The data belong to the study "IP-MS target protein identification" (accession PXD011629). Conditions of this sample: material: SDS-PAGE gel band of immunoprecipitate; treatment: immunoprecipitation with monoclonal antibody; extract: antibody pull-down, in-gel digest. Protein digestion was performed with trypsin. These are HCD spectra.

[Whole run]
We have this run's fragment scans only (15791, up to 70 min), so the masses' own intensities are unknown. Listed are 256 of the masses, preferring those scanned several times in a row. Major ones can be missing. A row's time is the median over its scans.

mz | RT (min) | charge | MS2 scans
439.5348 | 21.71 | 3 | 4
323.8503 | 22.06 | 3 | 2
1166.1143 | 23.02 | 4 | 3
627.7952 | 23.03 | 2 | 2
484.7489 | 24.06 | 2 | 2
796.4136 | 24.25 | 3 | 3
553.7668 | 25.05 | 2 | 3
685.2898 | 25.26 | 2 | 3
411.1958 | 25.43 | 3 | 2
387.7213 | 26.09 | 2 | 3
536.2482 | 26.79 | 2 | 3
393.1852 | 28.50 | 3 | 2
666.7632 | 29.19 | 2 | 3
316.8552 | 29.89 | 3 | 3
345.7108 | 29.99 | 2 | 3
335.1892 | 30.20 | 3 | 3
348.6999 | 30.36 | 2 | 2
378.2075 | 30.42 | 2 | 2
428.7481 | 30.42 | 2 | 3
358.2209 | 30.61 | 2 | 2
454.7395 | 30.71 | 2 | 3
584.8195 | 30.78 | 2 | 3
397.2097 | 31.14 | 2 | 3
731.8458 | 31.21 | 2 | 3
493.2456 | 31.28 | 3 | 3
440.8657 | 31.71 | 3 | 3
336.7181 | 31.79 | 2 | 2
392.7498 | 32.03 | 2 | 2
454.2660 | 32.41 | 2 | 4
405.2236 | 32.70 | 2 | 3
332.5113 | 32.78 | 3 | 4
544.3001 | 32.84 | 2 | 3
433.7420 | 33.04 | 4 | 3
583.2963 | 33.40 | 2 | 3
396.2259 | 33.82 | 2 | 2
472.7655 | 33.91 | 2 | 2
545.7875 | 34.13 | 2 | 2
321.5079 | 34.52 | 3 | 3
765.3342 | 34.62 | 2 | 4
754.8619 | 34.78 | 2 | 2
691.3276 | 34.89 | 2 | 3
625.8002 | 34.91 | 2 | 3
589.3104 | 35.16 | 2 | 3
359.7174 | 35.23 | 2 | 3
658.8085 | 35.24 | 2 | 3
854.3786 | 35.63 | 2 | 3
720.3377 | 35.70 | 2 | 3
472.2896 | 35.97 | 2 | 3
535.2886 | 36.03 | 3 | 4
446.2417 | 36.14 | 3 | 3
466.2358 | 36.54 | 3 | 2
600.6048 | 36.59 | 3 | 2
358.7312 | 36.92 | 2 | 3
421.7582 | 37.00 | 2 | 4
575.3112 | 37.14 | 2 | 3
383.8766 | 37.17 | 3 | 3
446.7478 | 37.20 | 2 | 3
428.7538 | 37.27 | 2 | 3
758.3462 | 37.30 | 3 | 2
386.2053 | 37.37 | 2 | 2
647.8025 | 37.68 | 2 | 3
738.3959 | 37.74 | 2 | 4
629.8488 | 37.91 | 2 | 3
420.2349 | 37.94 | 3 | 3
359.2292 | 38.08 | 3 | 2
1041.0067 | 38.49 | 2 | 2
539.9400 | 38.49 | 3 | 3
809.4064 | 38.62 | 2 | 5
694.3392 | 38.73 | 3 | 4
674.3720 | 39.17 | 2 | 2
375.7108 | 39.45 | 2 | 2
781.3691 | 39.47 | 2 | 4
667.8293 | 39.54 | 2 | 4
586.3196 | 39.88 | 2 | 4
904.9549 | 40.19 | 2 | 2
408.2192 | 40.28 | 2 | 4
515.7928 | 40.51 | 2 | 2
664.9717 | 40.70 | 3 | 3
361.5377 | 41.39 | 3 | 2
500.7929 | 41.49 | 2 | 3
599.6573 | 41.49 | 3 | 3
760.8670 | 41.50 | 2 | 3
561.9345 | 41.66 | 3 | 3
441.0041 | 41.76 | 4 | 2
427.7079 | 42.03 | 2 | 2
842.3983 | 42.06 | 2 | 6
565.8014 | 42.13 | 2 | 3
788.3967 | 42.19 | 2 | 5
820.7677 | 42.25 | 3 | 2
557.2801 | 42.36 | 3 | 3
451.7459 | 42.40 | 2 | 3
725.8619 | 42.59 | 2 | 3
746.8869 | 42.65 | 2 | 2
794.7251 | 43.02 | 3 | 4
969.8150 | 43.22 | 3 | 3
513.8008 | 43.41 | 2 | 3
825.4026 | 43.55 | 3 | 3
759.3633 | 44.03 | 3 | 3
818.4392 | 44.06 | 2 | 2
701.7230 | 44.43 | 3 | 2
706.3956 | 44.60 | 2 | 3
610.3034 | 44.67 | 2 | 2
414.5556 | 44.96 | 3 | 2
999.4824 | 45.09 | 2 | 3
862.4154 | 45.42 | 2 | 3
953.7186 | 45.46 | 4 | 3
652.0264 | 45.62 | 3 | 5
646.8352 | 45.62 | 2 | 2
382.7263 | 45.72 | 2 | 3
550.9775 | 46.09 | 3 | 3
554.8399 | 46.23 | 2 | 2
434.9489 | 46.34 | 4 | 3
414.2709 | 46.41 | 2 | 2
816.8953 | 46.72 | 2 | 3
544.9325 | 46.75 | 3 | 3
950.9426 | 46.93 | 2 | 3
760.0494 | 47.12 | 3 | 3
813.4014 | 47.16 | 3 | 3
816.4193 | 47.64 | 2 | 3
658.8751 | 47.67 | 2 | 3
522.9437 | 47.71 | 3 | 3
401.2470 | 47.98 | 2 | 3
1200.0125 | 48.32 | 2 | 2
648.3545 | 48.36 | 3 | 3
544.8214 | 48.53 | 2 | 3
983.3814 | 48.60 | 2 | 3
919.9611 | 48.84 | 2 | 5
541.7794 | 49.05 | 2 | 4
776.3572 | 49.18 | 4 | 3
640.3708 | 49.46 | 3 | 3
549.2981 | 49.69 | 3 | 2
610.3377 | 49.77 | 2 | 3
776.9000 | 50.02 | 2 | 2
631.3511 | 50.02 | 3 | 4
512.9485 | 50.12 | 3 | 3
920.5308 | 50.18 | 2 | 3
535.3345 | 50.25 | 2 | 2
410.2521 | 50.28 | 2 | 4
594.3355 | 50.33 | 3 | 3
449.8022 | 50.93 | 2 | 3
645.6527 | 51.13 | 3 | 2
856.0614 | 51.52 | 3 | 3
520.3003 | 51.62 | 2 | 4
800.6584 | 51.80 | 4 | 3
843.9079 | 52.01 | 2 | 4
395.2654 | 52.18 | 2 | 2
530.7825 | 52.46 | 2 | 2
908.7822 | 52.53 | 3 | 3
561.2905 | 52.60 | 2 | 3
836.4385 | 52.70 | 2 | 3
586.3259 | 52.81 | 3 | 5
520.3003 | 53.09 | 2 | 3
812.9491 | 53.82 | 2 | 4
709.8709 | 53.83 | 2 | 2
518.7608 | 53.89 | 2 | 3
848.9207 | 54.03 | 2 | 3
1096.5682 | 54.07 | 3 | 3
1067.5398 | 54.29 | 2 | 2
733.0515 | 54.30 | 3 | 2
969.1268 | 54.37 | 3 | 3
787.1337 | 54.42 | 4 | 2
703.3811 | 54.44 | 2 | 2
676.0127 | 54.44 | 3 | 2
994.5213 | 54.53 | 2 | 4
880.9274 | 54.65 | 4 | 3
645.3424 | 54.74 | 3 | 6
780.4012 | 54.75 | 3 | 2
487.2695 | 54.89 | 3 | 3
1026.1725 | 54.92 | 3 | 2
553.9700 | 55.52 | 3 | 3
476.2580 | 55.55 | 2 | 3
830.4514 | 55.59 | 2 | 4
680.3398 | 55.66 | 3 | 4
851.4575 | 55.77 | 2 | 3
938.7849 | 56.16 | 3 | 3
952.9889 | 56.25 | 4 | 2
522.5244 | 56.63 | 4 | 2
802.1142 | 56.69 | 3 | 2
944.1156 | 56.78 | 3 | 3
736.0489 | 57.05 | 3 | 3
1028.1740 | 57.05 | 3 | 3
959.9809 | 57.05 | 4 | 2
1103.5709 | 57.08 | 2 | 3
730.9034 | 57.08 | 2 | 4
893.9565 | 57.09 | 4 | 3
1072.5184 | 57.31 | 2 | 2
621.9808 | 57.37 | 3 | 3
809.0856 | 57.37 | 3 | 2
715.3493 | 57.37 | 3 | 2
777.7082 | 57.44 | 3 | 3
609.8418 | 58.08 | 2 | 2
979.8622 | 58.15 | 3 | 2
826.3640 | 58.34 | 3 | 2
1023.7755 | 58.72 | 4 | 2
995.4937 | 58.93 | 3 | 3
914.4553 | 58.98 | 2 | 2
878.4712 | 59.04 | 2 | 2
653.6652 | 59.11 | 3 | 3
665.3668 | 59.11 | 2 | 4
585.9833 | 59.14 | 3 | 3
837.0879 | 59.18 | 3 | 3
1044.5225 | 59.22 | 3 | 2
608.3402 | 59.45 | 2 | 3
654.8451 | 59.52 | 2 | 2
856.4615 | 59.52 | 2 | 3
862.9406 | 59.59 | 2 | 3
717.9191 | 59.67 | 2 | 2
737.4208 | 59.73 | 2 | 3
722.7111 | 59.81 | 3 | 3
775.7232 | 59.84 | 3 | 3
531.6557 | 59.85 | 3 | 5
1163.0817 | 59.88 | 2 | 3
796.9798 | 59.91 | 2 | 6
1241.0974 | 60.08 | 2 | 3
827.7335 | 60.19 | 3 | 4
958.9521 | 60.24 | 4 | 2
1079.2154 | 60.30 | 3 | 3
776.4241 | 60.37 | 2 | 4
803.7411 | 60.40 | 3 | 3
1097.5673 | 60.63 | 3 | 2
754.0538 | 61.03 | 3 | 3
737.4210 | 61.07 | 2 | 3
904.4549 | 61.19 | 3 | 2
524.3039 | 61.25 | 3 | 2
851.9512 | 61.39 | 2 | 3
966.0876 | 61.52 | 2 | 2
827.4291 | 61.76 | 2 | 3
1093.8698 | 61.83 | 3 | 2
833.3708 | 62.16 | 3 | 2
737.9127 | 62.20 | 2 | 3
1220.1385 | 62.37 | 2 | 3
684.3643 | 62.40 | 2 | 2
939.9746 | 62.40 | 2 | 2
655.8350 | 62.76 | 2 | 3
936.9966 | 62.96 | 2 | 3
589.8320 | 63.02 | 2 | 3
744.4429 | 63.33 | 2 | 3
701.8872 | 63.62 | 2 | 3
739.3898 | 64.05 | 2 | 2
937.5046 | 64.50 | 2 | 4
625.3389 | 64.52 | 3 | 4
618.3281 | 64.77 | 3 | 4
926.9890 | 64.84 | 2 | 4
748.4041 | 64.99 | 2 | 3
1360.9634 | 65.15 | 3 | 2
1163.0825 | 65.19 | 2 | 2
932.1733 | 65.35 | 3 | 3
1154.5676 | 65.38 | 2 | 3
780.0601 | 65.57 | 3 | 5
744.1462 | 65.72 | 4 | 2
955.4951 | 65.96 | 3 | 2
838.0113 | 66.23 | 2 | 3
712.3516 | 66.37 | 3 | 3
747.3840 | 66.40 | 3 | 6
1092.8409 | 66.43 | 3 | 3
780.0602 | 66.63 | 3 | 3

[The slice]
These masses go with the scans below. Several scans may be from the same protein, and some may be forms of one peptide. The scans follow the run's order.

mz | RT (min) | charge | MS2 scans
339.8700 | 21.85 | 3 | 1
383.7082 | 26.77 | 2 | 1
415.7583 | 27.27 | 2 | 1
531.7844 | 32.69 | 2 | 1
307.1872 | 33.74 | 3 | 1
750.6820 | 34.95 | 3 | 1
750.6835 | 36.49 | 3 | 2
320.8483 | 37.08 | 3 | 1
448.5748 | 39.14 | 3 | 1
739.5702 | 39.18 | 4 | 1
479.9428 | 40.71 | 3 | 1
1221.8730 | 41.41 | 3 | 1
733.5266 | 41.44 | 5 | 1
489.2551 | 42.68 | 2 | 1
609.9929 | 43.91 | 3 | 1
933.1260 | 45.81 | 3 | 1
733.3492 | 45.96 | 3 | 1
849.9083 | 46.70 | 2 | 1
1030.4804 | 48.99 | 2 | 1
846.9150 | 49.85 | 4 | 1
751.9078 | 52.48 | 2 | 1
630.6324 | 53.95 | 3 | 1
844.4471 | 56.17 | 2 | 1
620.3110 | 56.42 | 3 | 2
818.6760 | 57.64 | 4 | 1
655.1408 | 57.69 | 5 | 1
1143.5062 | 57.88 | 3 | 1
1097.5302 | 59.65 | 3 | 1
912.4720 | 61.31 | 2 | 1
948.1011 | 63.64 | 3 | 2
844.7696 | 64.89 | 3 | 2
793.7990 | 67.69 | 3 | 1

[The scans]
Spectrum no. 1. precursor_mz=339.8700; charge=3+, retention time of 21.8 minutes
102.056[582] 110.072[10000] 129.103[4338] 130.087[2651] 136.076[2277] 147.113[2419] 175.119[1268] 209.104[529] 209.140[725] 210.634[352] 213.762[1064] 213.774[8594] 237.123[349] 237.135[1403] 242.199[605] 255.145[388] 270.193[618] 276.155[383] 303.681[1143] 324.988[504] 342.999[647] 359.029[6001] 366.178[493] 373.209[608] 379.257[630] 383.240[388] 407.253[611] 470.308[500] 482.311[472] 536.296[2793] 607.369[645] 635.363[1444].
Likeliest peptide: RIHEVHVK
Certainty: confident
Protein: FAD-dependent oxidoreductase domain-containing protein 1 (FOXRED1, Q96CU9, Homo sapiens)
Peak identities: y1 at 147.11, y3 at 383.24, y4 at 482.31, b2 at 270.19, b3 at 407.25, b4 at 536.30, b5 at 635.36, y1-H2O at 129.10, y1-NH3 at 130.09, a2 at 242.20, a3 at 379.26, a5 at 607.37, internal-VH-CO at 209.14, internal-VH at 237.14, internal-HEV at 366.18, imm(E) at 102.06, imm(H) at 110.07

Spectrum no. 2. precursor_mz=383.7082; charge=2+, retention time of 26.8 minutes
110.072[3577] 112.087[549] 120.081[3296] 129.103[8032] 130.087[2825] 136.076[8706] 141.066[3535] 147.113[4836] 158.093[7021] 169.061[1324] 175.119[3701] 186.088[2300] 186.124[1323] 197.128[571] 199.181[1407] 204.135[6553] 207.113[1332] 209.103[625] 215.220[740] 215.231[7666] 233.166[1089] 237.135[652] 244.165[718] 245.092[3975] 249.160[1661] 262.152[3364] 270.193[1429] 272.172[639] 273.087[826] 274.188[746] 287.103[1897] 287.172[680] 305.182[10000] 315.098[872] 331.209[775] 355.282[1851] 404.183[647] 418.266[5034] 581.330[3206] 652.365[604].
Likeliest peptide: NAYITGK
Certainty: confident
Protein: Polyprenal reductase (SRD5A3, Q9H8P0, Homo sapiens)
Peak identities: y1 at 147.11, y2 at 204.14, y3 at 305.18, y4 at 418.27, y5 at 581.33, y6 at 652.37, b2 at 186.09, y1-H2O at 129.10, y1-NH3 at 130.09, y2-H2O at 186.12, y3-H2O at 287.17, b2-NH3 at 169.06, a2 at 158.09, imm(Y) at 136.08

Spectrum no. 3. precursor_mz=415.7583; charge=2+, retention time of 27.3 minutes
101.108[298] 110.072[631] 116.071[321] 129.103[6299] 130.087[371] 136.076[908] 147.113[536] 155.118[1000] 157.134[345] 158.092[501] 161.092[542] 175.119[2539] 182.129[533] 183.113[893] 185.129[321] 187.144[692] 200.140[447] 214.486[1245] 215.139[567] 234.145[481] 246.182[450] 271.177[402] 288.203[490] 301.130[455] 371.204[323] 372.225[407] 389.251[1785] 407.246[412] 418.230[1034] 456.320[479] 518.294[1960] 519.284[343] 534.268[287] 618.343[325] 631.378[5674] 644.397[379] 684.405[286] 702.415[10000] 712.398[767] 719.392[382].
Likeliest peptide: KALETLR
Certainty: fairly confident
Peak identities: y1 at 175.12, y2 at 288.20, y3 at 389.25, y4 at 518.29, y5 at 631.38, y6 at 702.42, b2 at 200.14, y1-NH3 at 158.09, y2-NH3 at 271.18, y3-NH3 at 372.23, y6-H2O at 684.41, b2-H2O at 182.13, b2-NH3 at 183.11, a1 at 101.11, precursor-NH3++ at 407.25, internal-AL-CO at 157.13, internal-AL at 185.13, internal-TL-CO at 187.14, internal-TL at 215.14

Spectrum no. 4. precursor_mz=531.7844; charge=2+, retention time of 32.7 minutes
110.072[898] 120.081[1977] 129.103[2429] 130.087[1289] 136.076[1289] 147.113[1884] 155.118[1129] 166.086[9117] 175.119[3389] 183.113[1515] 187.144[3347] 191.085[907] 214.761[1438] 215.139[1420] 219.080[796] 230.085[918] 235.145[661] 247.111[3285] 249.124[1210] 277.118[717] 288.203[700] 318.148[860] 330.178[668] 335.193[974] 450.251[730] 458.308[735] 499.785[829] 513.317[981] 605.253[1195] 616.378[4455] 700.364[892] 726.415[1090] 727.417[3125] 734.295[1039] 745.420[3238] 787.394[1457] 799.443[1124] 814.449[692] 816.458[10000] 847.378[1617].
Likeliest peptide: VM(+15.99)AEGTAVLR
Certainty: confident
Protein: MOB-like protein phocein (MOB4, Q9Y3A3, Homo sapiens)
Peak identities: y1 at 175.12, y2 at 288.20, y4 at 458.31, y6 at 616.38, y7 at 745.42, y8 at 816.46, b2 at 247.11, b3 at 318.15, y7-H2O at 727.42, b2-CH4SO at 183.11, precursor-CH4SO++ at 499.79, internal-M(+15.99)A-CO at 191.09, internal-M(+15.99)A at 219.08

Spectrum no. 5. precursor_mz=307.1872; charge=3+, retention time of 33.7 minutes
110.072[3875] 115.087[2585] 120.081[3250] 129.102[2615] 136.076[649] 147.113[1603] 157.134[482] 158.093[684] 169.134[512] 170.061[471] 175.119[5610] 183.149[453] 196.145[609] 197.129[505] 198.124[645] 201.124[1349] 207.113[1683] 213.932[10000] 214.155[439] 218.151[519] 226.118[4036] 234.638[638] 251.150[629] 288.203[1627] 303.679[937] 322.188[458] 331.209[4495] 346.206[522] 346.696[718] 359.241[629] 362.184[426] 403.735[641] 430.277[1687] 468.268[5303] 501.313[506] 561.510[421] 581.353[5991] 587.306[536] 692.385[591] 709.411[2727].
Likeliest peptide: LPQLHGVR
Certainty: confident
Protein: ORM1-like protein 3 (ORMDL3, Q8N138, Homo sapiens) (or a close relative)
Peak identities: y1 at 175.12, y3 at 331.21, y4 at 468.27, y4++ at 234.64, y5 at 581.35, y6 at 709.41, y7++ at 403.74, y1-NH3 at 158.09, y6-NH3 at 692.39, y6-NH3++ at 346.70, a2 at 183.15, internal-PQ-CO at 198.12, internal-PQ at 226.12, internal-LH at 251.15, imm(H) at 110.07

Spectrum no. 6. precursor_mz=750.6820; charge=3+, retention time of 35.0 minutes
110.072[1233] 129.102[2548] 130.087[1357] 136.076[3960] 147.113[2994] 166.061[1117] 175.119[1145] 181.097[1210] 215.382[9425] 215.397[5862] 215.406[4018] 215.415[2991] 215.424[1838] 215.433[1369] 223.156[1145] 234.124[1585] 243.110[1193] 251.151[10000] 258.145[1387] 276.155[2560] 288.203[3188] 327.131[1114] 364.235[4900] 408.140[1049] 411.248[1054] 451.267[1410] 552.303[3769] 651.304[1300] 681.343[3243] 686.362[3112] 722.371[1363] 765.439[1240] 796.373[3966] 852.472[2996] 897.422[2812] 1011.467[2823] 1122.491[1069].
Likeliest peptide: LHISPSNM(+15.99)TNQNTN(+0.98)EYLEK
Certainty: confident
Protein: Histone deacetylase 1 (HDAC1, Q13547, Homo sapiens)
Peak identities: y1 at 147.11, y2 at 276.16, y4 at 552.30, y5 at 681.34, y6 at 796.37, y7 at 897.42, y8 at 1011.47, b2 at 251.15, b3 at 364.24, b4 at 451.27, y1-H2O at 129.10, y1-NH3 at 130.09, y2-H2O at 258.15, y9-NH3 at 1122.49, a2 at 223.16, internal-NQ at 243.11, internal-N(+0.98)EY at 408.14, imm(H) at 110.07, imm(Y) at 136.08

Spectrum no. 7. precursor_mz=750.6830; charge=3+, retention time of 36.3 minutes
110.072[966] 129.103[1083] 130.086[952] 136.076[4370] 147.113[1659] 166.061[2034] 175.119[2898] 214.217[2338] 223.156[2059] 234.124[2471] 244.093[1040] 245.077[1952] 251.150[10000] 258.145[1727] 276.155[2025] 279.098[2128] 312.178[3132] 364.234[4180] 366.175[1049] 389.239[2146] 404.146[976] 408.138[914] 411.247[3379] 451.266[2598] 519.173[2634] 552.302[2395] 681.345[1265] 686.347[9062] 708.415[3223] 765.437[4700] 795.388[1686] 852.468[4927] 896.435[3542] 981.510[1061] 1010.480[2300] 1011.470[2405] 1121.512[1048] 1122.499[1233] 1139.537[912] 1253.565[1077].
The same precursor as scan 6. A modification may sit on another residue here, which would move the fragments between the two sites. The peaks in common include that scan's b2, b3, b4, y1, y2, y4, y5 and y8.
Likeliest peptide: LHISPSNM(+15.99)TNQN(+0.98)TNEYLEK
Certainty: leaning
Runners-up: LHISPSNM(+15.99)TNQ(+0.98)NTNEYLEK - doubtful; LHISPSNM(+15.99)TN(+0.98)QNTNEYLEK - doubtful
The site of the modification is ambiguous.
Protein: Histone deacetylase 1 (HDAC1, Q13547, Homo sapiens)
Peak identities under the best match: y1 at 147.11, y2 at 276.16, y3 at 389.24, y4 at 552.30, y5 at 681.35, y6 at 795.39, y8 at 1011.47, y10 at 1253.57, b2 at 251.15, b3 at 364.23, b4 at 451.27, b8 at 896.44, y1-H2O at 129.10, y1-NH3 at 130.09, y2-H2O at 258.15, y9-H2O at 1121.51, y9-NH3 at 1122.50, a2 at 223.16, internal-QN(+0.98) at 244.09, imm(H) at 110.07, imm(Y) at 136.08

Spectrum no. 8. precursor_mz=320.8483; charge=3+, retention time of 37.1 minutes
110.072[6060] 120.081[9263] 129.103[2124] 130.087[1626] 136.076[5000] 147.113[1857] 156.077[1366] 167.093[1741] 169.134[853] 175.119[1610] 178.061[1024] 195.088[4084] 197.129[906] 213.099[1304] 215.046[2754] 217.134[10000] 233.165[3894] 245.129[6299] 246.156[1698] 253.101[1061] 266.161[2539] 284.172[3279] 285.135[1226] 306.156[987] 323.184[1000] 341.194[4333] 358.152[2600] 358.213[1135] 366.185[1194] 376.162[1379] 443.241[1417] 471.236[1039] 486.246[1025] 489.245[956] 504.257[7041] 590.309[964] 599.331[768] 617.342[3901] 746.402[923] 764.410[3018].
Likeliest peptide: VPFIYGHK
Certainty: confident
Protein: Very-long-chain enoyl-CoA reductase (TECR, Q9NZ01, Homo sapiens)
Peak identities: y1 at 147.11, y2 at 284.17, y3 at 341.19, y4 at 504.26, y5 at 617.34, y6 at 764.41, b2 at 197.13, y1-H2O at 129.10, y1-NH3 at 130.09, y2-H2O at 266.16, y3-H2O at 323.18, y4-H2O at 486.25, a2 at 169.13, internal-GH-CO at 167.09, internal-GH at 195.09, internal-PF-CO at 217.13, internal-PF at 245.13, internal-YGH at 358.15, internal-PFI at 358.21, internal-IYGH at 471.24, imm(H) at 110.07, imm(F) at 120.08, imm(Y) at 136.08

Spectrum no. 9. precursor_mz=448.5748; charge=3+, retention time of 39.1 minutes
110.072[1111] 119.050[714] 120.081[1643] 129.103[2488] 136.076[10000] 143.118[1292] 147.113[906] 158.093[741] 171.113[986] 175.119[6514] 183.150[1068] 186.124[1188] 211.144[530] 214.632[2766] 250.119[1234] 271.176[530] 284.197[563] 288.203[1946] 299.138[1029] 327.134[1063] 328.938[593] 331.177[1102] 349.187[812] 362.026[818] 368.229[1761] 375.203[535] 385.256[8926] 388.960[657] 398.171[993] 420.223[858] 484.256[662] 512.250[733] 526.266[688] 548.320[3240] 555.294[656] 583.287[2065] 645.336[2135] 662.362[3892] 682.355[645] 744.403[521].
Likeliest peptide: GKYYAVNYPLR
Certainty: confident
Protein: Histone deacetylase 1 (HDAC1, Q13547, Homo sapiens)
Peak identities: y1 at 175.12, y2 at 288.20, y3 at 385.26, y4 at 548.32, y5 at 662.36, b2 at 186.12, b3 at 349.19, b4 at 512.25, b5 at 583.29, b6 at 682.36, y1-NH3 at 158.09, y2-NH3 at 271.18, y3-NH3 at 368.23, y5-NH3 at 645.34, y6-NH3 at 744.40, b3-H2O at 331.18, a4 at 484.26, a5 at 555.29, internal-AV-CO at 143.12, internal-AV at 171.11, internal-PL-CO at 183.15, internal-PL at 211.14, internal-YY-CO at 299.14, internal-YY at 327.13, internal-YYA at 398.17, internal-KYYA at 526.27, imm(Y) at 136.08

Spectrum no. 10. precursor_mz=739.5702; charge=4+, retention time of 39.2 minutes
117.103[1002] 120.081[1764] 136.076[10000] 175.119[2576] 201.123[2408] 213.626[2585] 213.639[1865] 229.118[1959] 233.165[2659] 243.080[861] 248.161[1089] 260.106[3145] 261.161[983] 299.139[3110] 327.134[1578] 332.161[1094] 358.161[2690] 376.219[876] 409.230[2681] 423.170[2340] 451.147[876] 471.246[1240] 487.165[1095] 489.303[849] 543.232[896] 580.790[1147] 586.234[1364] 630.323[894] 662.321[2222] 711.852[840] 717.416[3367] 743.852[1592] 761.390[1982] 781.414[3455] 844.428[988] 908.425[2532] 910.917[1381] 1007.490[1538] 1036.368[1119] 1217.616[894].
Likeliest peptide: VC(+57.02)YYYDGDVGNYYYGQGHPM(+15.99)KPHR
Certainty: fairly confident
Protein: Histone deacetylase 1 (HDAC1, Q13547, Homo sapiens)
Peak identities: y1 at 175.12, y3 at 409.23, y6 at 781.41, y10++ at 580.79, y11++ at 662.32, y12++ at 743.85, y15++ at 910.92, b2 at 260.11, b3 at 423.17, b4 at 586.23, b8 at 1036.37, y6-CH4SO at 717.42, y11-CH4SO++ at 630.32, y12-CH4SO++ at 711.85, internal-YY-CO at 299.14, internal-YY at 327.13, internal-YDGD at 451.15, internal-C(+57.02)YY at 487.17, imm(Y) at 136.08

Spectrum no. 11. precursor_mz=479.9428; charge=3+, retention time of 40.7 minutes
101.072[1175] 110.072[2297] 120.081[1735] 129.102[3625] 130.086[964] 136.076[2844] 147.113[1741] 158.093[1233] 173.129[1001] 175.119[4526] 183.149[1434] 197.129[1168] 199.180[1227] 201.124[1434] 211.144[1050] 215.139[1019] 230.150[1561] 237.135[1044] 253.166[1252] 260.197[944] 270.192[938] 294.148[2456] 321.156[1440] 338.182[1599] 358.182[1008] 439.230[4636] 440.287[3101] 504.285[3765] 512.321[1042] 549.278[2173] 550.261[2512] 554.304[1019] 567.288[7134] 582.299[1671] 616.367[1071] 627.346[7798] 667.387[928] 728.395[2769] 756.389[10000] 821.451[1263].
Likeliest peptide: VHKVEDLLPIM(+15.99)K
Certainty: fairly confident
Protein: Tetratricopeptide repeat protein 13 (TTC13, Q8NBP0, Homo sapiens)
Peak identities: y1 at 147.11, y2 at 294.15, y4 at 504.29, b2 at 237.14, b7 at 821.45, y1-H2O at 129.10, y1-NH3 at 130.09, y2-CH4SO at 230.15, y4-CH4SO at 440.29, imm(H) at 110.07

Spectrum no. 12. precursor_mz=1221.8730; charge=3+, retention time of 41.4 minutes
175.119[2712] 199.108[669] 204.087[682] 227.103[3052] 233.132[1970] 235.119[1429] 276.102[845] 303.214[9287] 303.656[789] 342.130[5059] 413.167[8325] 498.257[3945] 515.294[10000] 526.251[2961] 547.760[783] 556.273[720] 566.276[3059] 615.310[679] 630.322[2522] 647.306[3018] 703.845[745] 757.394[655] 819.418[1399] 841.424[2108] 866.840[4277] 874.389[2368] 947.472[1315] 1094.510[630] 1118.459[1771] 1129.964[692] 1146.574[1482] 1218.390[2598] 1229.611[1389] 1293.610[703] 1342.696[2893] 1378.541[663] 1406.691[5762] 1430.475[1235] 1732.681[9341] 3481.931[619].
Likeliest peptide: M(+15.99)LPHAPGVQM(+15.99)QAIPEDAIPEESGDEDEDDPDKR
Certainty: fairly confident
Protein: Histone deacetylase 1 (HDAC1, Q13547, Homo sapiens)
Peak identities: y1 at 175.12, y2 at 303.21, y4 at 515.29, y5 at 630.32, y7 at 874.39, y9 at 1118.46, y15 at 1732.68, y15++ at 866.84, b5 at 566.28, b8 at 819.42, b9 at 947.47, b10 at 1094.51, b10++ at 547.76, b12 at 1293.61, b12++ at 647.31, b13 at 1406.69, b13++ at 703.85, b12-CH4SO at 1229.61, b13-CH4SO at 1342.70, a2 at 233.13, internal-PE-CO at 199.11, internal-PE at 227.10, internal-PH at 235.12, internal-QM(+15.99) at 276.10, internal-PED at 342.13, internal-PEDA at 413.17, internal-PEDAI at 526.25

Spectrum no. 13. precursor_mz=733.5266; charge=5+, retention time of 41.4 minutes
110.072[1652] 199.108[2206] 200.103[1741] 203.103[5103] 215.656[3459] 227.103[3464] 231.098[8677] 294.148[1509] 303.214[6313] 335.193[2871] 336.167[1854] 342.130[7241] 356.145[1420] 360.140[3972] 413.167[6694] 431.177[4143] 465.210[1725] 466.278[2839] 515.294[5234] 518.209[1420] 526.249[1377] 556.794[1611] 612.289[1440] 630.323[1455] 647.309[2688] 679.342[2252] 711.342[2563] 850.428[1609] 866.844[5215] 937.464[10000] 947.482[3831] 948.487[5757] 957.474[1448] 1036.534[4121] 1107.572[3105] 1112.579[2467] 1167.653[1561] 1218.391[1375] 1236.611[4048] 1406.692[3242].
The same neutral mass as scan 12, at another charge and at about the same time. The peaks in common include scan 12's b9, b12++, b13, y2, y4, y5 and y15++.
Likeliest peptide: M(+15.99)LPHAPGVQM(+15.99)QAIPEDAIPEESGDEDEDDPDKR
Certainty: tentative
Protein: Histone deacetylase 1 (HDAC1, Q13547, Homo sapiens), if the peptide is right
Peak identities: y2 at 303.21, y4 at 515.29, y5 at 630.32, y15++ at 866.84, b9 at 947.48, b12++ at 647.31, b13 at 1406.69, b18-H2O++ at 957.47, internal-PED at 342.13, internal-PEE at 356.15, internal-PEDA at 413.17, internal-PEDAI at 526.25, imm(H) at 110.07

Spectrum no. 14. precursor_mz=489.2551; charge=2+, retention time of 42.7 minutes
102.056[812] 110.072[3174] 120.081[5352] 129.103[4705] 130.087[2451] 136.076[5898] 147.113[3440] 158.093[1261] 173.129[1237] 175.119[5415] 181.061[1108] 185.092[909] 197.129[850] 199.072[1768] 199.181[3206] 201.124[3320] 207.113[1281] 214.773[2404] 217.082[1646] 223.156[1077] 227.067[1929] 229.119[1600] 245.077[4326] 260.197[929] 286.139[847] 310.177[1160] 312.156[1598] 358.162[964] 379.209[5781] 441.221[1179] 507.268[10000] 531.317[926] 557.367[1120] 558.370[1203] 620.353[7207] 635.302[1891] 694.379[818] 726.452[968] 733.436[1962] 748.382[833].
Likeliest peptide: EDIIQGFR
Certainty: fairly confident
Protein: X-ray repair cross-complementing protein 5 (XRCC5, P13010, Homo sapiens)
Peak identities: y1 at 175.12, y3 at 379.21, y4 at 507.27, y5 at 620.35, y6 at 733.44, b2 at 245.08, b3 at 358.16, y1-NH3 at 158.09, b2-H2O at 227.07, a1 at 102.06, a2 at 217.08, internal-DI-CO at 201.12, internal-DI at 229.12, imm(F) at 120.08

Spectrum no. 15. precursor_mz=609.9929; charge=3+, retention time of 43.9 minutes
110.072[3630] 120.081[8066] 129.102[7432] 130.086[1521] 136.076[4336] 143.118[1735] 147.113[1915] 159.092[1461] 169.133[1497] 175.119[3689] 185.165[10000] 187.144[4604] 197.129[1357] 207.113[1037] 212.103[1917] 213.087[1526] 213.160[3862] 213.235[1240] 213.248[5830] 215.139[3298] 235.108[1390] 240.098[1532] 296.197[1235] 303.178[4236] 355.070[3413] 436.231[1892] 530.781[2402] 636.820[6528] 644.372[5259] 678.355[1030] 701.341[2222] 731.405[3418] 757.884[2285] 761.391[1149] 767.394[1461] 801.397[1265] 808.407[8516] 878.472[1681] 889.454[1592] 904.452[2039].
Likeliest peptide: VITLEPDRPEVFEQR
Certainty: confident
Protein: Tetratricopeptide repeat protein 13 (TTC13, Q8NBP0, Homo sapiens)
Peak identities: y1 at 175.12, y2 at 303.18, y5 at 678.36, y7 at 904.45, y8++ at 530.78, y10++ at 636.82, y11++ at 701.34, y12++ at 757.88, y13++ at 808.41, b2 at 213.16, b3-H2O at 296.20, a2 at 185.17, internal-IT-CO at 187.14, internal-IT-H2O at 197.13, internal-PD at 213.09, internal-IT at 215.14, imm(F) at 120.08

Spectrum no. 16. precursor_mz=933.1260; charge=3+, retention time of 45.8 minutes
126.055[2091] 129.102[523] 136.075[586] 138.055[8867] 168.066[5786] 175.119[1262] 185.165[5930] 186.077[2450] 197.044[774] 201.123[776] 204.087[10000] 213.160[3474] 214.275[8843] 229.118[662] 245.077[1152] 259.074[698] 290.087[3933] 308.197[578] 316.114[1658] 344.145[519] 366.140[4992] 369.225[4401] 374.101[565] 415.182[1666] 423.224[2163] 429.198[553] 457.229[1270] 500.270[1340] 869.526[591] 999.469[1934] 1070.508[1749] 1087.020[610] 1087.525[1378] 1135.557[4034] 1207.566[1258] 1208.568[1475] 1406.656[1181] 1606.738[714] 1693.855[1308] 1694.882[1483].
Likeliest peptide: IVEDAPPIDLQAEAQHASGEVEEPPR
Certainty: fairly confident
Protein: DNA-directed RNA polymerase II subunit RPB2 (POLR2B, P30876, Homo sapiens)
Peak identities: y1 at 175.12, y3 at 369.23, y9 at 999.47, y10 at 1070.51, y11 at 1207.57, y13 at 1406.66, y15 at 1606.74, y20++ at 1087.02, y21++ at 1135.56, b2 at 213.16, b4 at 457.23, a2 at 185.17, internal-PPI at 308.20, internal-EDA at 316.11, internal-VED at 344.15, internal-VEDA at 415.18, internal-PPID at 423.22, y20++ 13C at 1087.53, y11 13C at 1208.57

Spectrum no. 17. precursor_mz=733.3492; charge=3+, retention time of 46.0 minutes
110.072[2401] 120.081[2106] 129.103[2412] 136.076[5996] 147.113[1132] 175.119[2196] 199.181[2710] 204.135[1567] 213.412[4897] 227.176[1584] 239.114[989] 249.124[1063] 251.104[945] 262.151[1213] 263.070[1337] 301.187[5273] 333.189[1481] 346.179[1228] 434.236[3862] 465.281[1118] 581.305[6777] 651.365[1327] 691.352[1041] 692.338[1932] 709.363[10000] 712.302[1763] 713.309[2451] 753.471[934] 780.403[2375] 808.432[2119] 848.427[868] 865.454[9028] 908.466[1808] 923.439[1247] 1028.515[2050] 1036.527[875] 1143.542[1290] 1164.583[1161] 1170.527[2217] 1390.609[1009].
Likeliest peptide: LLTHWEQM(+15.99)DYGVQFTASR
Certainty: confident
Protein: ORM1-like protein 3 (ORMDL3, Q8N138, Homo sapiens)
Peak identities: y1 at 175.12, y2 at 262.15, y3 at 333.19, y4 at 434.24, y5 at 581.31, y6 at 709.36, y7 at 808.43, y8 at 865.45, y9 at 1028.52, y10 at 1143.54, b2 at 227.18, b4 at 465.28, b5 at 651.37, b6 at 780.40, b7 at 908.47, b9 at 1170.53, b11 at 1390.61, y6-H2O at 691.35, y6-NH3 at 692.34, y6-H2O++ at 346.18, y8-NH3 at 848.43, a2 at 199.18, internal-TH at 239.11, internal-FT at 249.12, internal-M(+15.99)D at 263.07, imm(H) at 110.07, imm(F) at 120.08, imm(Y) at 136.08

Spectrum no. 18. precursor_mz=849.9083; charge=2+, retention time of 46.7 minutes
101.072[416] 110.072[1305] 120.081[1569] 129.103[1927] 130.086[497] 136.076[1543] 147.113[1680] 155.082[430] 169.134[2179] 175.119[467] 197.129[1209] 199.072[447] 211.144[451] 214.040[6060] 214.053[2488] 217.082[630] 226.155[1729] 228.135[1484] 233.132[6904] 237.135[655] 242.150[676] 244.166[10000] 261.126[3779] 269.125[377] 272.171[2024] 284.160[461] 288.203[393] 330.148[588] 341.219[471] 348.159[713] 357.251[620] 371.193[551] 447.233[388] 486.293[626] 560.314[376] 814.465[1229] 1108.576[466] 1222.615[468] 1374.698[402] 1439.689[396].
Likeliest peptide: M(+15.99)LSENFM(+15.99)SLQEIPK
Certainty: confident
Protein: DNA-directed RNA polymerase III subunit RPC3 (POLR3C, Q9BUI4, Homo sapiens)
Peak identities: y1 at 147.11, y2 at 244.17, y3 at 357.25, y4 at 486.29, y7 at 814.47, y9 at 1108.58, y10 at 1222.62, b2 at 261.13, b3 at 348.16, y1-H2O at 129.10, y1-NH3 at 130.09, y2-H2O at 226.16, y12-CH4SO at 1374.70, b2-CH4SO at 197.13, b3-CH4SO at 284.16, b3-H2O at 330.15, a2 at 233.13, internal-SE-H2O at 199.07, internal-IP at 211.14, internal-SE at 217.08, internal-LQ at 242.15, internal-LQE at 371.19, imm(Q) at 101.07, imm(F) at 120.08

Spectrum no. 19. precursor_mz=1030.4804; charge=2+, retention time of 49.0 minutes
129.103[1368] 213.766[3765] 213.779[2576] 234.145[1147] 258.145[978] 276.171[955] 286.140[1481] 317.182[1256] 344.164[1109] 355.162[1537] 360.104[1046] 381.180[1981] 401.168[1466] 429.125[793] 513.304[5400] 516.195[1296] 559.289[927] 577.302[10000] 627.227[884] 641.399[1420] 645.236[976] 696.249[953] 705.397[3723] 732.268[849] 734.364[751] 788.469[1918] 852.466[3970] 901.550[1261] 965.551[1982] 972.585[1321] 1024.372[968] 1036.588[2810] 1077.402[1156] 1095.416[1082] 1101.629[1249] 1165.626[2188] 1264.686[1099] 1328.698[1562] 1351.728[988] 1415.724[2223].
Likeliest peptide: DGIDDESYEAIFKPVM(+15.99)SK
Certainty: confident
Protein: Histone deacetylase 1 (HDAC1, Q13547, Homo sapiens)
Peak identities: y2 at 234.15, y3 at 381.18, y5 at 577.30, y6 at 705.40, y7 at 852.47, y8 at 965.55, y9 at 1036.59, y10 at 1165.63, y11 at 1328.70, y12 at 1415.72, b3 at 286.14, b4 at 401.17, b5 at 516.20, b6 at 645.24, b7 at 732.27, b9 at 1024.37, b10 at 1095.42, y1-H2O at 129.10, y3-CH4SO at 317.18, y5-CH4SO at 513.30, y5-H2O at 559.29, y6-CH4SO at 641.40, y7-CH4SO at 788.47, y8-CH4SO at 901.55, y9-CH4SO at 972.59, y10-CH4SO at 1101.63, y12-CH4SO at 1351.73, b6-H2O at 627.23, b10-H2O at 1077.40, a3 at 258.15, internal-FK at 276.17, internal-PVM(+15.99) at 344.16, internal-DDE at 360.10

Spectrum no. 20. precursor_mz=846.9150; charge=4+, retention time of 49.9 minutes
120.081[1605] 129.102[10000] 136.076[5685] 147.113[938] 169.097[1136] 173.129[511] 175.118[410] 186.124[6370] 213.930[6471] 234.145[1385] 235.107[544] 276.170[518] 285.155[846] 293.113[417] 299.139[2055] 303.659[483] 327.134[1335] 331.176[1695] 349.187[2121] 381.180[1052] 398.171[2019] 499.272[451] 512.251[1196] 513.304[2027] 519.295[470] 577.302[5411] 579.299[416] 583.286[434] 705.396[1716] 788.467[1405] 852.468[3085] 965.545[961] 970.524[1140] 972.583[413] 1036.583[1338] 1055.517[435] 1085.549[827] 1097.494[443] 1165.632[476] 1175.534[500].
Relative to scan 19, the neutral mass is about 1324.68 Da heavier. Shared peaks include scan 19's y2, y3, y5, y6, y7, y8, y9 and y10.
Likeliest peptide: GKYYAVNYPLRDGIDDESYEAIFKPVM(+15.99)SK
Certainty: fairly confident
Protein: Histone deacetylase 1 (HDAC1, Q13547, Homo sapiens)
Peak identities: y1 at 147.11, y2 at 234.15, y3 at 381.18, y5 at 577.30, y6 at 705.40, y7 at 852.47, y8 at 965.55, y9 at 1036.58, y10 at 1165.63, b2 at 186.12, b3 at 349.19, b4 at 512.25, b5 at 583.29, y1-H2O at 129.10, y5-CH4SO at 513.30, y7-CH4SO at 788.47, y9-CH4SO at 972.58, b2-NH3 at 169.10, b3-H2O at 331.18, internal-YA at 235.11, internal-FK at 276.17, internal-AVN at 285.16, internal-YE at 293.11, internal-YY-CO at 299.14, internal-YY at 327.13, internal-YYA at 398.17, imm(F) at 120.08, imm(Y) at 136.08

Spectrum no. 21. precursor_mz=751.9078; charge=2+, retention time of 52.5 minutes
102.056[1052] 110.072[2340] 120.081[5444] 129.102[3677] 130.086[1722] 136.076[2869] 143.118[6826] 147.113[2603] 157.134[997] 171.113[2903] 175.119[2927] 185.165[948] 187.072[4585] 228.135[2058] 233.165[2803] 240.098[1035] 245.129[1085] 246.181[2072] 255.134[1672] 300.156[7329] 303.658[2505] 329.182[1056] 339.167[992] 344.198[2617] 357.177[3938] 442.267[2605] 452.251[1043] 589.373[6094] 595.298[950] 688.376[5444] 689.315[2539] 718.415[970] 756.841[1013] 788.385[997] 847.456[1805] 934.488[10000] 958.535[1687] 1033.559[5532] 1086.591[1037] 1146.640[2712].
Likeliest peptide: GIGELVSEEPFVVK
Certainty: confident
Protein: Exonuclease 3'-5' domain-containing protein 2 (EXD2, Q9NVH0, Homo sapiens)
Peak identities: y1 at 147.11, y2 at 246.18, y5 at 589.37, y6 at 718.42, y7 at 847.46, y8 at 934.49, y9 at 1033.56, y10 at 1146.64, b2 at 171.11, b3 at 228.14, b4 at 357.18, y1-H2O at 129.10, y1-NH3 at 130.09, b4-H2O at 339.17, b5-H2O at 452.25, a2 at 143.12, a4 at 329.18, internal-GE at 187.07, internal-PF at 245.13, internal-IGE at 300.16, internal-PFV at 344.20, imm(E) at 102.06, imm(F) at 120.08

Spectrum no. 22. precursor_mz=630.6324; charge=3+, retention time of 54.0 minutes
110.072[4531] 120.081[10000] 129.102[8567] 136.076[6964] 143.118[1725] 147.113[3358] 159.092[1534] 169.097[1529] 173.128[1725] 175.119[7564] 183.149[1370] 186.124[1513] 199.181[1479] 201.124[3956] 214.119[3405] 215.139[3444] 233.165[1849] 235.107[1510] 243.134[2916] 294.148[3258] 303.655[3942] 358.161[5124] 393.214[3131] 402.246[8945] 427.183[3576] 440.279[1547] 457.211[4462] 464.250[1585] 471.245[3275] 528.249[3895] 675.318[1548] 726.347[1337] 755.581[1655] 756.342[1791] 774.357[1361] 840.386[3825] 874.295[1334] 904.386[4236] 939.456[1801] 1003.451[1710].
Likeliest peptide: LEDLSESIVNDFAYM(+15.99)K
Certainty: confident
Protein: Transmembrane emp24 domain-containing protein 10 (TMED10, P49755, Homo sapiens)
Peak identities: y1 at 147.11, y2 at 294.15, y3 at 457.21, y4 at 528.25, y5 at 675.32, y7 at 904.39, y8 at 1003.45, b2 at 243.13, b3 at 358.16, b4 at 471.25, b7 at 774.36, y1-H2O at 129.10, y3-CH4SO at 393.21, y4-CH4SO at 464.25, y6-CH4SO at 726.35, y7-CH4SO at 840.39, y8-CH4SO at 939.46, b7-H2O at 756.34, a2 at 215.14, internal-LS-CO at 173.13, internal-VN-CO at 186.12, internal-LS at 201.12, internal-VN at 214.12, internal-AY at 235.11, imm(F) at 120.08, imm(Y) at 136.08

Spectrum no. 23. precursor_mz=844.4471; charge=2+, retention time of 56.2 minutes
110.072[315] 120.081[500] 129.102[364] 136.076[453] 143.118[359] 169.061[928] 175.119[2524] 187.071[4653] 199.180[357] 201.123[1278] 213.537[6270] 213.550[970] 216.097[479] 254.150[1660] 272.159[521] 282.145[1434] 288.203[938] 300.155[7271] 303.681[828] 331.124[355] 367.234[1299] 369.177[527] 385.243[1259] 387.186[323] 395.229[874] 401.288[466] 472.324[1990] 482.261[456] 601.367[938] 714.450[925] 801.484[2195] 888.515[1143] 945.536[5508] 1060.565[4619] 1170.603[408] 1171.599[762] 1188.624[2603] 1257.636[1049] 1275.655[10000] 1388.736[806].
Likeliest peptide: EGLISQDGSSLEALLR
Certainty: confident
Protein: Zinc finger protein ubi-d4 (DPF2, Q92785, Homo sapiens)
Peak identities: y1 at 175.12, y2 at 288.20, y3 at 401.29, y4 at 472.32, y5 at 601.37, y6 at 714.45, y7 at 801.48, y8 at 888.52, y9 at 945.54, y10 at 1060.57, y11 at 1188.62, y12 at 1275.66, y13 at 1388.74, b2 at 187.07, b3 at 300.16, y11-H2O at 1170.60, y11-NH3 at 1171.60, y12-H2O at 1257.64, b2-H2O at 169.06, b3-H2O at 282.15, b4-H2O at 395.23, b5-H2O at 482.26, a3 at 272.16, internal-IS at 201.12, internal-SQ at 216.10, internal-SQD at 331.12

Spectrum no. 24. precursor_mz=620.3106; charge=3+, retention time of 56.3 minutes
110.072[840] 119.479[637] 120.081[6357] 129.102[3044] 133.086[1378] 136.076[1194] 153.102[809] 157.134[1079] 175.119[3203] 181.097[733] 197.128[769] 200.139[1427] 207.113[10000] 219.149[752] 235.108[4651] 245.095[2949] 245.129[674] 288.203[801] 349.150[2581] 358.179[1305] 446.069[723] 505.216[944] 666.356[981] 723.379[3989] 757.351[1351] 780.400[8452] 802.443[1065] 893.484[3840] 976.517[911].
Likeliest peptide: SFNLPM(+15.99)LM(+15.99)LGGGGYTIR
Certainty: confident
Protein: Histone deacetylase 1 (HDAC1, Q13547, Homo sapiens)
Peak identities: y1 at 175.12, y2 at 288.20, y6 at 666.36, y7 at 723.38, y8 at 780.40, y9 at 893.48, b2 at 235.11, b3 at 349.15, y10-CH4SO at 976.52, a2 at 207.11, internal-PM(+15.99) at 245.10, internal-LPM(+15.99) at 358.18, internal-PM(+15.99)LM(+15.99) at 505.22, imm(F) at 120.08, imm(Y) at 136.08

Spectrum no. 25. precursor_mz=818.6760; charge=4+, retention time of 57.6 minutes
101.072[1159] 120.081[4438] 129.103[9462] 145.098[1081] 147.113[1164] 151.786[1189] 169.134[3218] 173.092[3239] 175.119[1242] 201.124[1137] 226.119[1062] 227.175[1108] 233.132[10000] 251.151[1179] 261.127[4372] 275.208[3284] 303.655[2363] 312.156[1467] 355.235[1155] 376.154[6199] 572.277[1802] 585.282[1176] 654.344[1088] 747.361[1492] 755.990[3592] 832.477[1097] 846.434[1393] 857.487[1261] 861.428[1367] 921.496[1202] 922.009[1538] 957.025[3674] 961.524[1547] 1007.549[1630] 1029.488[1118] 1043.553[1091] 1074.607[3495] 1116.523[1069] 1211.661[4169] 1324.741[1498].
Likeliest peptide: M(+15.99)IDPVKEEASAATAEFLQLHLESVEELKK
Certainty: confident
Protein: Syntaxin-17 (STX17, P56962, Homo sapiens)
Peak identities: y1 at 147.11, y2 at 275.21, y7 at 832.48, y8 at 961.52, y9 at 1074.61, y10 at 1211.66, y11 at 1324.74, y15++ at 921.50, y16++ at 957.03, y17++ at 1007.55, b2 at 261.13, b3 at 376.15, b5 at 572.28, b9 at 1029.49, b10 at 1116.52, y1-H2O at 129.10, b3-CH4SO at 312.16, b11-H2O++ at 585.28, a2 at 233.13, internal-AT-CO at 145.10, internal-AT at 173.09, internal-LH at 251.15, internal-LQL at 355.24, internal-PVKEEA at 654.34, imm(Q) at 101.07, imm(F) at 120.08

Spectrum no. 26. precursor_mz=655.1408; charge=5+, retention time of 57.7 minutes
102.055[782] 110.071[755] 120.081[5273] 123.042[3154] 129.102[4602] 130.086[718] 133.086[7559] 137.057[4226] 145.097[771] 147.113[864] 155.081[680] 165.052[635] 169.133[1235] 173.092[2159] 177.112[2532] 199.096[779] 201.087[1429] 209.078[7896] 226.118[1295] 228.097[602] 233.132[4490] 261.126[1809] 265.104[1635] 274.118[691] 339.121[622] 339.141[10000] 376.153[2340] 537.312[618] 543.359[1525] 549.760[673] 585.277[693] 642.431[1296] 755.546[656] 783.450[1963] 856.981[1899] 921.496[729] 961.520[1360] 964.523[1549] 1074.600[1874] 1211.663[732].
The same neutral mass as scan 25, in a different charge state and at about the same time. Shared peaks include scan 25's b2, b3, y1, y8, y9, y10 and y15++.
Likeliest peptide: M(+15.99)IDPVKEEASAATAEFLQLHLESVEELKK
Certainty: fairly confident
Protein: Syntaxin-17 (STX17, P56962, Homo sapiens)
Peak identities: y1 at 147.11, y8 at 961.52, y9 at 1074.60, y10 at 1211.66, y13++ at 783.45, y14++ at 856.98, y15++ at 921.50, b2 at 261.13, b3 at 376.15, y1-H2O at 129.10, y1-NH3 at 130.09, b10-H2O++ at 549.76, b11-H2O++ at 585.28, a2 at 233.13, imm(E) at 102.06, imm(H) at 110.07, imm(F) at 120.08

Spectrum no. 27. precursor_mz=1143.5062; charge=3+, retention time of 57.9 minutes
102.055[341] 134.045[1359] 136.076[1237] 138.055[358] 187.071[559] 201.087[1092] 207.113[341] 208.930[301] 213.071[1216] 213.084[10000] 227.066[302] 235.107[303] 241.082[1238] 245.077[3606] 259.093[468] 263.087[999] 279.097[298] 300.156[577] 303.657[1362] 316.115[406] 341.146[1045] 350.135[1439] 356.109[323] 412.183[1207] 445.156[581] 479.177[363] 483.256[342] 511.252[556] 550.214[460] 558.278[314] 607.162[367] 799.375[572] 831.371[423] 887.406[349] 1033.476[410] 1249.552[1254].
Likeliest peptide: no reliable match

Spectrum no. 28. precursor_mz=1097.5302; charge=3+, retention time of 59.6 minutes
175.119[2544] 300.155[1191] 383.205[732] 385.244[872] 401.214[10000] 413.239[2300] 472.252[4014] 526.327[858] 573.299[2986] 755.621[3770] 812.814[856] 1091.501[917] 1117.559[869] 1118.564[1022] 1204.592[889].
Likeliest peptide: VEAIIASM(+15.99)QATGAEEAQLQEIEEM(+15.99)ITAPER
Certainty: fairly confident
Protein: DNA-directed RNA polymerase III subunit RPC3 (POLR3C, Q9BUI4, Homo sapiens)
Peak identities: y1 at 175.12, y3 at 401.21, y4 at 472.25, y5 at 573.30, y9 at 1091.50, y10 at 1204.59, b3 at 300.16, b4 at 413.24, b5 at 526.33, y3-H2O at 383.21, a4 at 385.24

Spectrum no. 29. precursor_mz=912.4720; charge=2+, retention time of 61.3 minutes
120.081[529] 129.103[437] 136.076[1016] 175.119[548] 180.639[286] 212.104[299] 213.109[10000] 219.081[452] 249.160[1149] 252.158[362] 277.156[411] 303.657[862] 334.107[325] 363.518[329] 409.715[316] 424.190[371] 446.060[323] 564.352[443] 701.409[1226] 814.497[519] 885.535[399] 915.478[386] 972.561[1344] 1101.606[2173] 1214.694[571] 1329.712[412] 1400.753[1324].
Likeliest peptide: IYM(+15.99)ADLESALHYILR
Certainty: confident
Protein: Sulfhydryl oxidase 1 (QSOX1, O00391, Homo sapiens)
Peak identities: y1 at 175.12, y4 at 564.35, y5 at 701.41, y6 at 814.50, y7 at 885.54, y8 at 972.56, y9 at 1101.61, y10 at 1214.69, y11 at 1329.71, y12 at 1400.75, b2 at 277.16, b3 at 424.19, a2 at 249.16, internal-M(+15.99)A at 219.08, internal-M(+15.99)AD at 334.11, imm(Y) at 136.08

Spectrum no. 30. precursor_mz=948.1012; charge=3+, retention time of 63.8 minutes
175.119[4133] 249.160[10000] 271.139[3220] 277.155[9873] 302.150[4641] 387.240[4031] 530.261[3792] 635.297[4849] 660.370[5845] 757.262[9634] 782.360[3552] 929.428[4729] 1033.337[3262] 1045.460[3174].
Likeliest peptide: LYVGNIPFGITEESMM(+15.99)DFFNAQM(+15.99)R
Certainty: tentative
Runners-up: LYVGNIPFGITEESM(+15.99)MDFFNAQM(+15.99)R - doubtful
The site of the modification is ambiguous.
Protein: Splicing factor U2AF subunit (u2af2a, Q4KMI5, Danio rerio)
Peak identities under the best match: y1 at 175.12, y5 at 635.30, y6 at 782.36, y7 at 929.43, b2 at 277.16, b6 at 660.37, b5-NH3 at 530.26, a2 at 249.16, internal-VGN at 271.14, internal-PFG at 302.15

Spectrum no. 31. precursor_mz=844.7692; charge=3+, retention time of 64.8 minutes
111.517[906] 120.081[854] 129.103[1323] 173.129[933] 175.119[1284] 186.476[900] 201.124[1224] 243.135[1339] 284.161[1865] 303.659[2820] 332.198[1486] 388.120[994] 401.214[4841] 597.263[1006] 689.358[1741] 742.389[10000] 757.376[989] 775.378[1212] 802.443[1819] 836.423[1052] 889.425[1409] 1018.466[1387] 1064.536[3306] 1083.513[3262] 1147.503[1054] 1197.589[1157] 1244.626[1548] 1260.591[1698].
Likeliest peptide: LSTVASTDILATVLEEM(+15.99)PPFPER
Certainty: fairly confident
Protein: AP-2 complex subunit alpha-2 (AP2A2, O94973, Homo sapiens)
Peak identities: y1 at 175.12, y3 at 401.21, y6 at 742.39, y7 at 889.43, y8 at 1018.47, y9 at 1147.50, y10 at 1260.59, b2 at 201.12, b8 at 775.38, y9-CH4SO at 1083.51, b3-H2O at 284.16, b8-H2O at 757.38, a2 at 173.13, internal-LE at 243.14, imm(F) at 120.08

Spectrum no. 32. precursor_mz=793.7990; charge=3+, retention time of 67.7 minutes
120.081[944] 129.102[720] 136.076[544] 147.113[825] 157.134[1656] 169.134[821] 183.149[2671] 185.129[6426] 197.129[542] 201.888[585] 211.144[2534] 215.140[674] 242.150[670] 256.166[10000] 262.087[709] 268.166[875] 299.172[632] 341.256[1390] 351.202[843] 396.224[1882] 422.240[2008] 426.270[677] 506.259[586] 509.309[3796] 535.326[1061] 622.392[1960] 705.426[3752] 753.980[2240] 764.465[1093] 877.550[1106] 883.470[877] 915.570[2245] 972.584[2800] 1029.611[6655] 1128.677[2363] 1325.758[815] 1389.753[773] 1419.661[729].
Likeliest peptide: LAALPVAGALIGGM(+15.99)VGGPIGLLAGFK
Certainty: confident
Protein: Syntaxin-17 (STX17, P56962, Homo sapiens)
Peak identities: y1 at 147.11, y3 at 351.20, y4 at 422.24, y5 at 535.33, y5++ at 268.17, y7 at 705.43, y9 at 915.57, y10 at 972.58, y11 at 1029.61, y12 at 1128.68, y15 at 1389.75, b2 at 185.13, b3 at 256.17, b9 at 764.47, b10 at 877.55, y1-H2O at 129.10, y15-CH4SO at 1325.76, a2 at 157.13, internal-PV-CO at 169.13, internal-LP-CO at 183.15, internal-PV at 197.13, internal-LP at 211.14, internal-GAL at 242.15, internal-GGM(+15.99) at 262.09, internal-VAGA at 299.17, internal-PVAGA at 396.22, internal-PVAGAL at 509.31, imm(F) at 120.08

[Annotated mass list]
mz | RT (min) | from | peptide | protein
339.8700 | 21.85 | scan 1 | RIHEVHVK | FOXRED1
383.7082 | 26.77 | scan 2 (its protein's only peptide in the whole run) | NAYITGK | SRD5A3 (rests on one peptide)
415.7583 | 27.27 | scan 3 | KALETLR | -
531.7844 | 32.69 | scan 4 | VM(+15.99)AEGTAVLR | MOB4
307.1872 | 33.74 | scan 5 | LPQLHGVR | ORMDL3 (or a close relative)
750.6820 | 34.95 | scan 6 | LHISPSNM(+15.99)TNQNTN(+0.98)EYLEK | HDAC1
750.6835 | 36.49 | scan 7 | LHISPSNM(+15.99)TNQN(+0.98)TNEYLEK (site uncertain) | HDAC1
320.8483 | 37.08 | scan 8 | VPFIYGHK | TECR
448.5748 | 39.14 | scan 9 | GKYYAVNYPLR | HDAC1
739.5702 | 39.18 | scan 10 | VC(+57.02)YYYDGDVGNYYYGQGHPM(+15.99)KPHR | HDAC1
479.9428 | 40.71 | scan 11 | VHKVEDLLPIM(+15.99)K | TTC13
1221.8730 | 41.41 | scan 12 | M(+15.99)LPHAPGVQM(+15.99)QAIPEDAIPEESGDEDEDDPDKR | HDAC1
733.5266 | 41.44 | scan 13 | M(+15.99)LPHAPGVQM(+15.99)QAIPEDAIPEESGDEDEDDPDKR (uncertain) | HDAC1, if the peptide is right
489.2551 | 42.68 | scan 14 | EDIIQGFR | XRCC5
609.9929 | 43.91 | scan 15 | VITLEPDRPEVFEQR | TTC13
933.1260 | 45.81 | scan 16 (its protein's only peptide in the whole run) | IVEDAPPIDLQAEAQHASGEVEEPPR | POLR2B (rests on one peptide)
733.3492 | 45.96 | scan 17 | LLTHWEQM(+15.99)DYGVQFTASR | ORMDL3
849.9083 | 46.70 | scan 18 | M(+15.99)LSENFM(+15.99)SLQEIPK | POLR3C
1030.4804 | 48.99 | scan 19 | DGIDDESYEAIFKPVM(+15.99)SK | HDAC1
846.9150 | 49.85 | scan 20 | GKYYAVNYPLRDGIDDESYEAIFKPVM(+15.99)SK | HDAC1
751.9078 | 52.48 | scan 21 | GIGELVSEEPFVVK | EXD2
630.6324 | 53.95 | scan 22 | LEDLSESIVNDFAYM(+15.99)K | TMED10
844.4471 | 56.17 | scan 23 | EGLISQDGSSLEALLR | DPF2
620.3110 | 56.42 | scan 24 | SFNLPM(+15.99)LM(+15.99)LGGGGYTIR | HDAC1
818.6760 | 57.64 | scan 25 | M(+15.99)IDPVKEEASAATAEFLQLHLESVEELKK | STX17
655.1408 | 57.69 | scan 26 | M(+15.99)IDPVKEEASAATAEFLQLHLESVEELKK | STX17
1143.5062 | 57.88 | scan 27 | unknown | -
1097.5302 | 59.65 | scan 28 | VEAIIASM(+15.99)QATGAEEAQLQEIEEM(+15.99)ITAPER | POLR3C
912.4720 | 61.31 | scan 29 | IYM(+15.99)ADLESALHYILR | QSOX1
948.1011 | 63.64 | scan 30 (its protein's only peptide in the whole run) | LYVGNIPFGITEESMM(+15.99)DFFNAQM(+15.99)R (site uncertain) | u2af2a (rests on one peptide)
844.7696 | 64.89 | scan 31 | LSTVASTDILATVLEEM(+15.99)PPFPER | AP2A2
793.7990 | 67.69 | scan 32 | LAALPVAGALIGGM(+15.99)VGGPIGLLAGFK | STX17

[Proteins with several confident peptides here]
- Scans 5 and 17: 2 peptides of ORM1-like protein 3 (ORMDL3, Q8N138, Homo sapiens). These scans cover residues 82-99 and 139-146 of its 153 residues. 1 of the peptides could also come from a close relative.
- Scans 6, 7, 9, 10, 12, 19, 20 and 24: 7 peptides of Histone deacetylase 1 (HDAC1, Q13547, Homo sapiens). These scans cover residues 11-34, 219-247, 290-306, 343-361 and 372-404 of its 482 residues. Scan 13 may belong here too.
- Scans 11 and 15: 2 peptides of Tetratricopeptide repeat protein 13 (TTC13, Q8NBP0, Homo sapiens). These scans cover residues 208-222 and 650-661 of its 860 residues.
- Scans 18 and 28: 2 peptides of DNA-directed RNA polymerase III subunit RPC3 (POLR3C, Q9BUI4, Homo sapiens). These scans cover residues 398-411 and 467-496 of its 534 residues.
- Scans 25, 26 and 32: 2 peptides of Syntaxin-17 (STX17, P56962, Homo sapiens). These scans cover residues 90-118 and 229-254 of its 302 residues.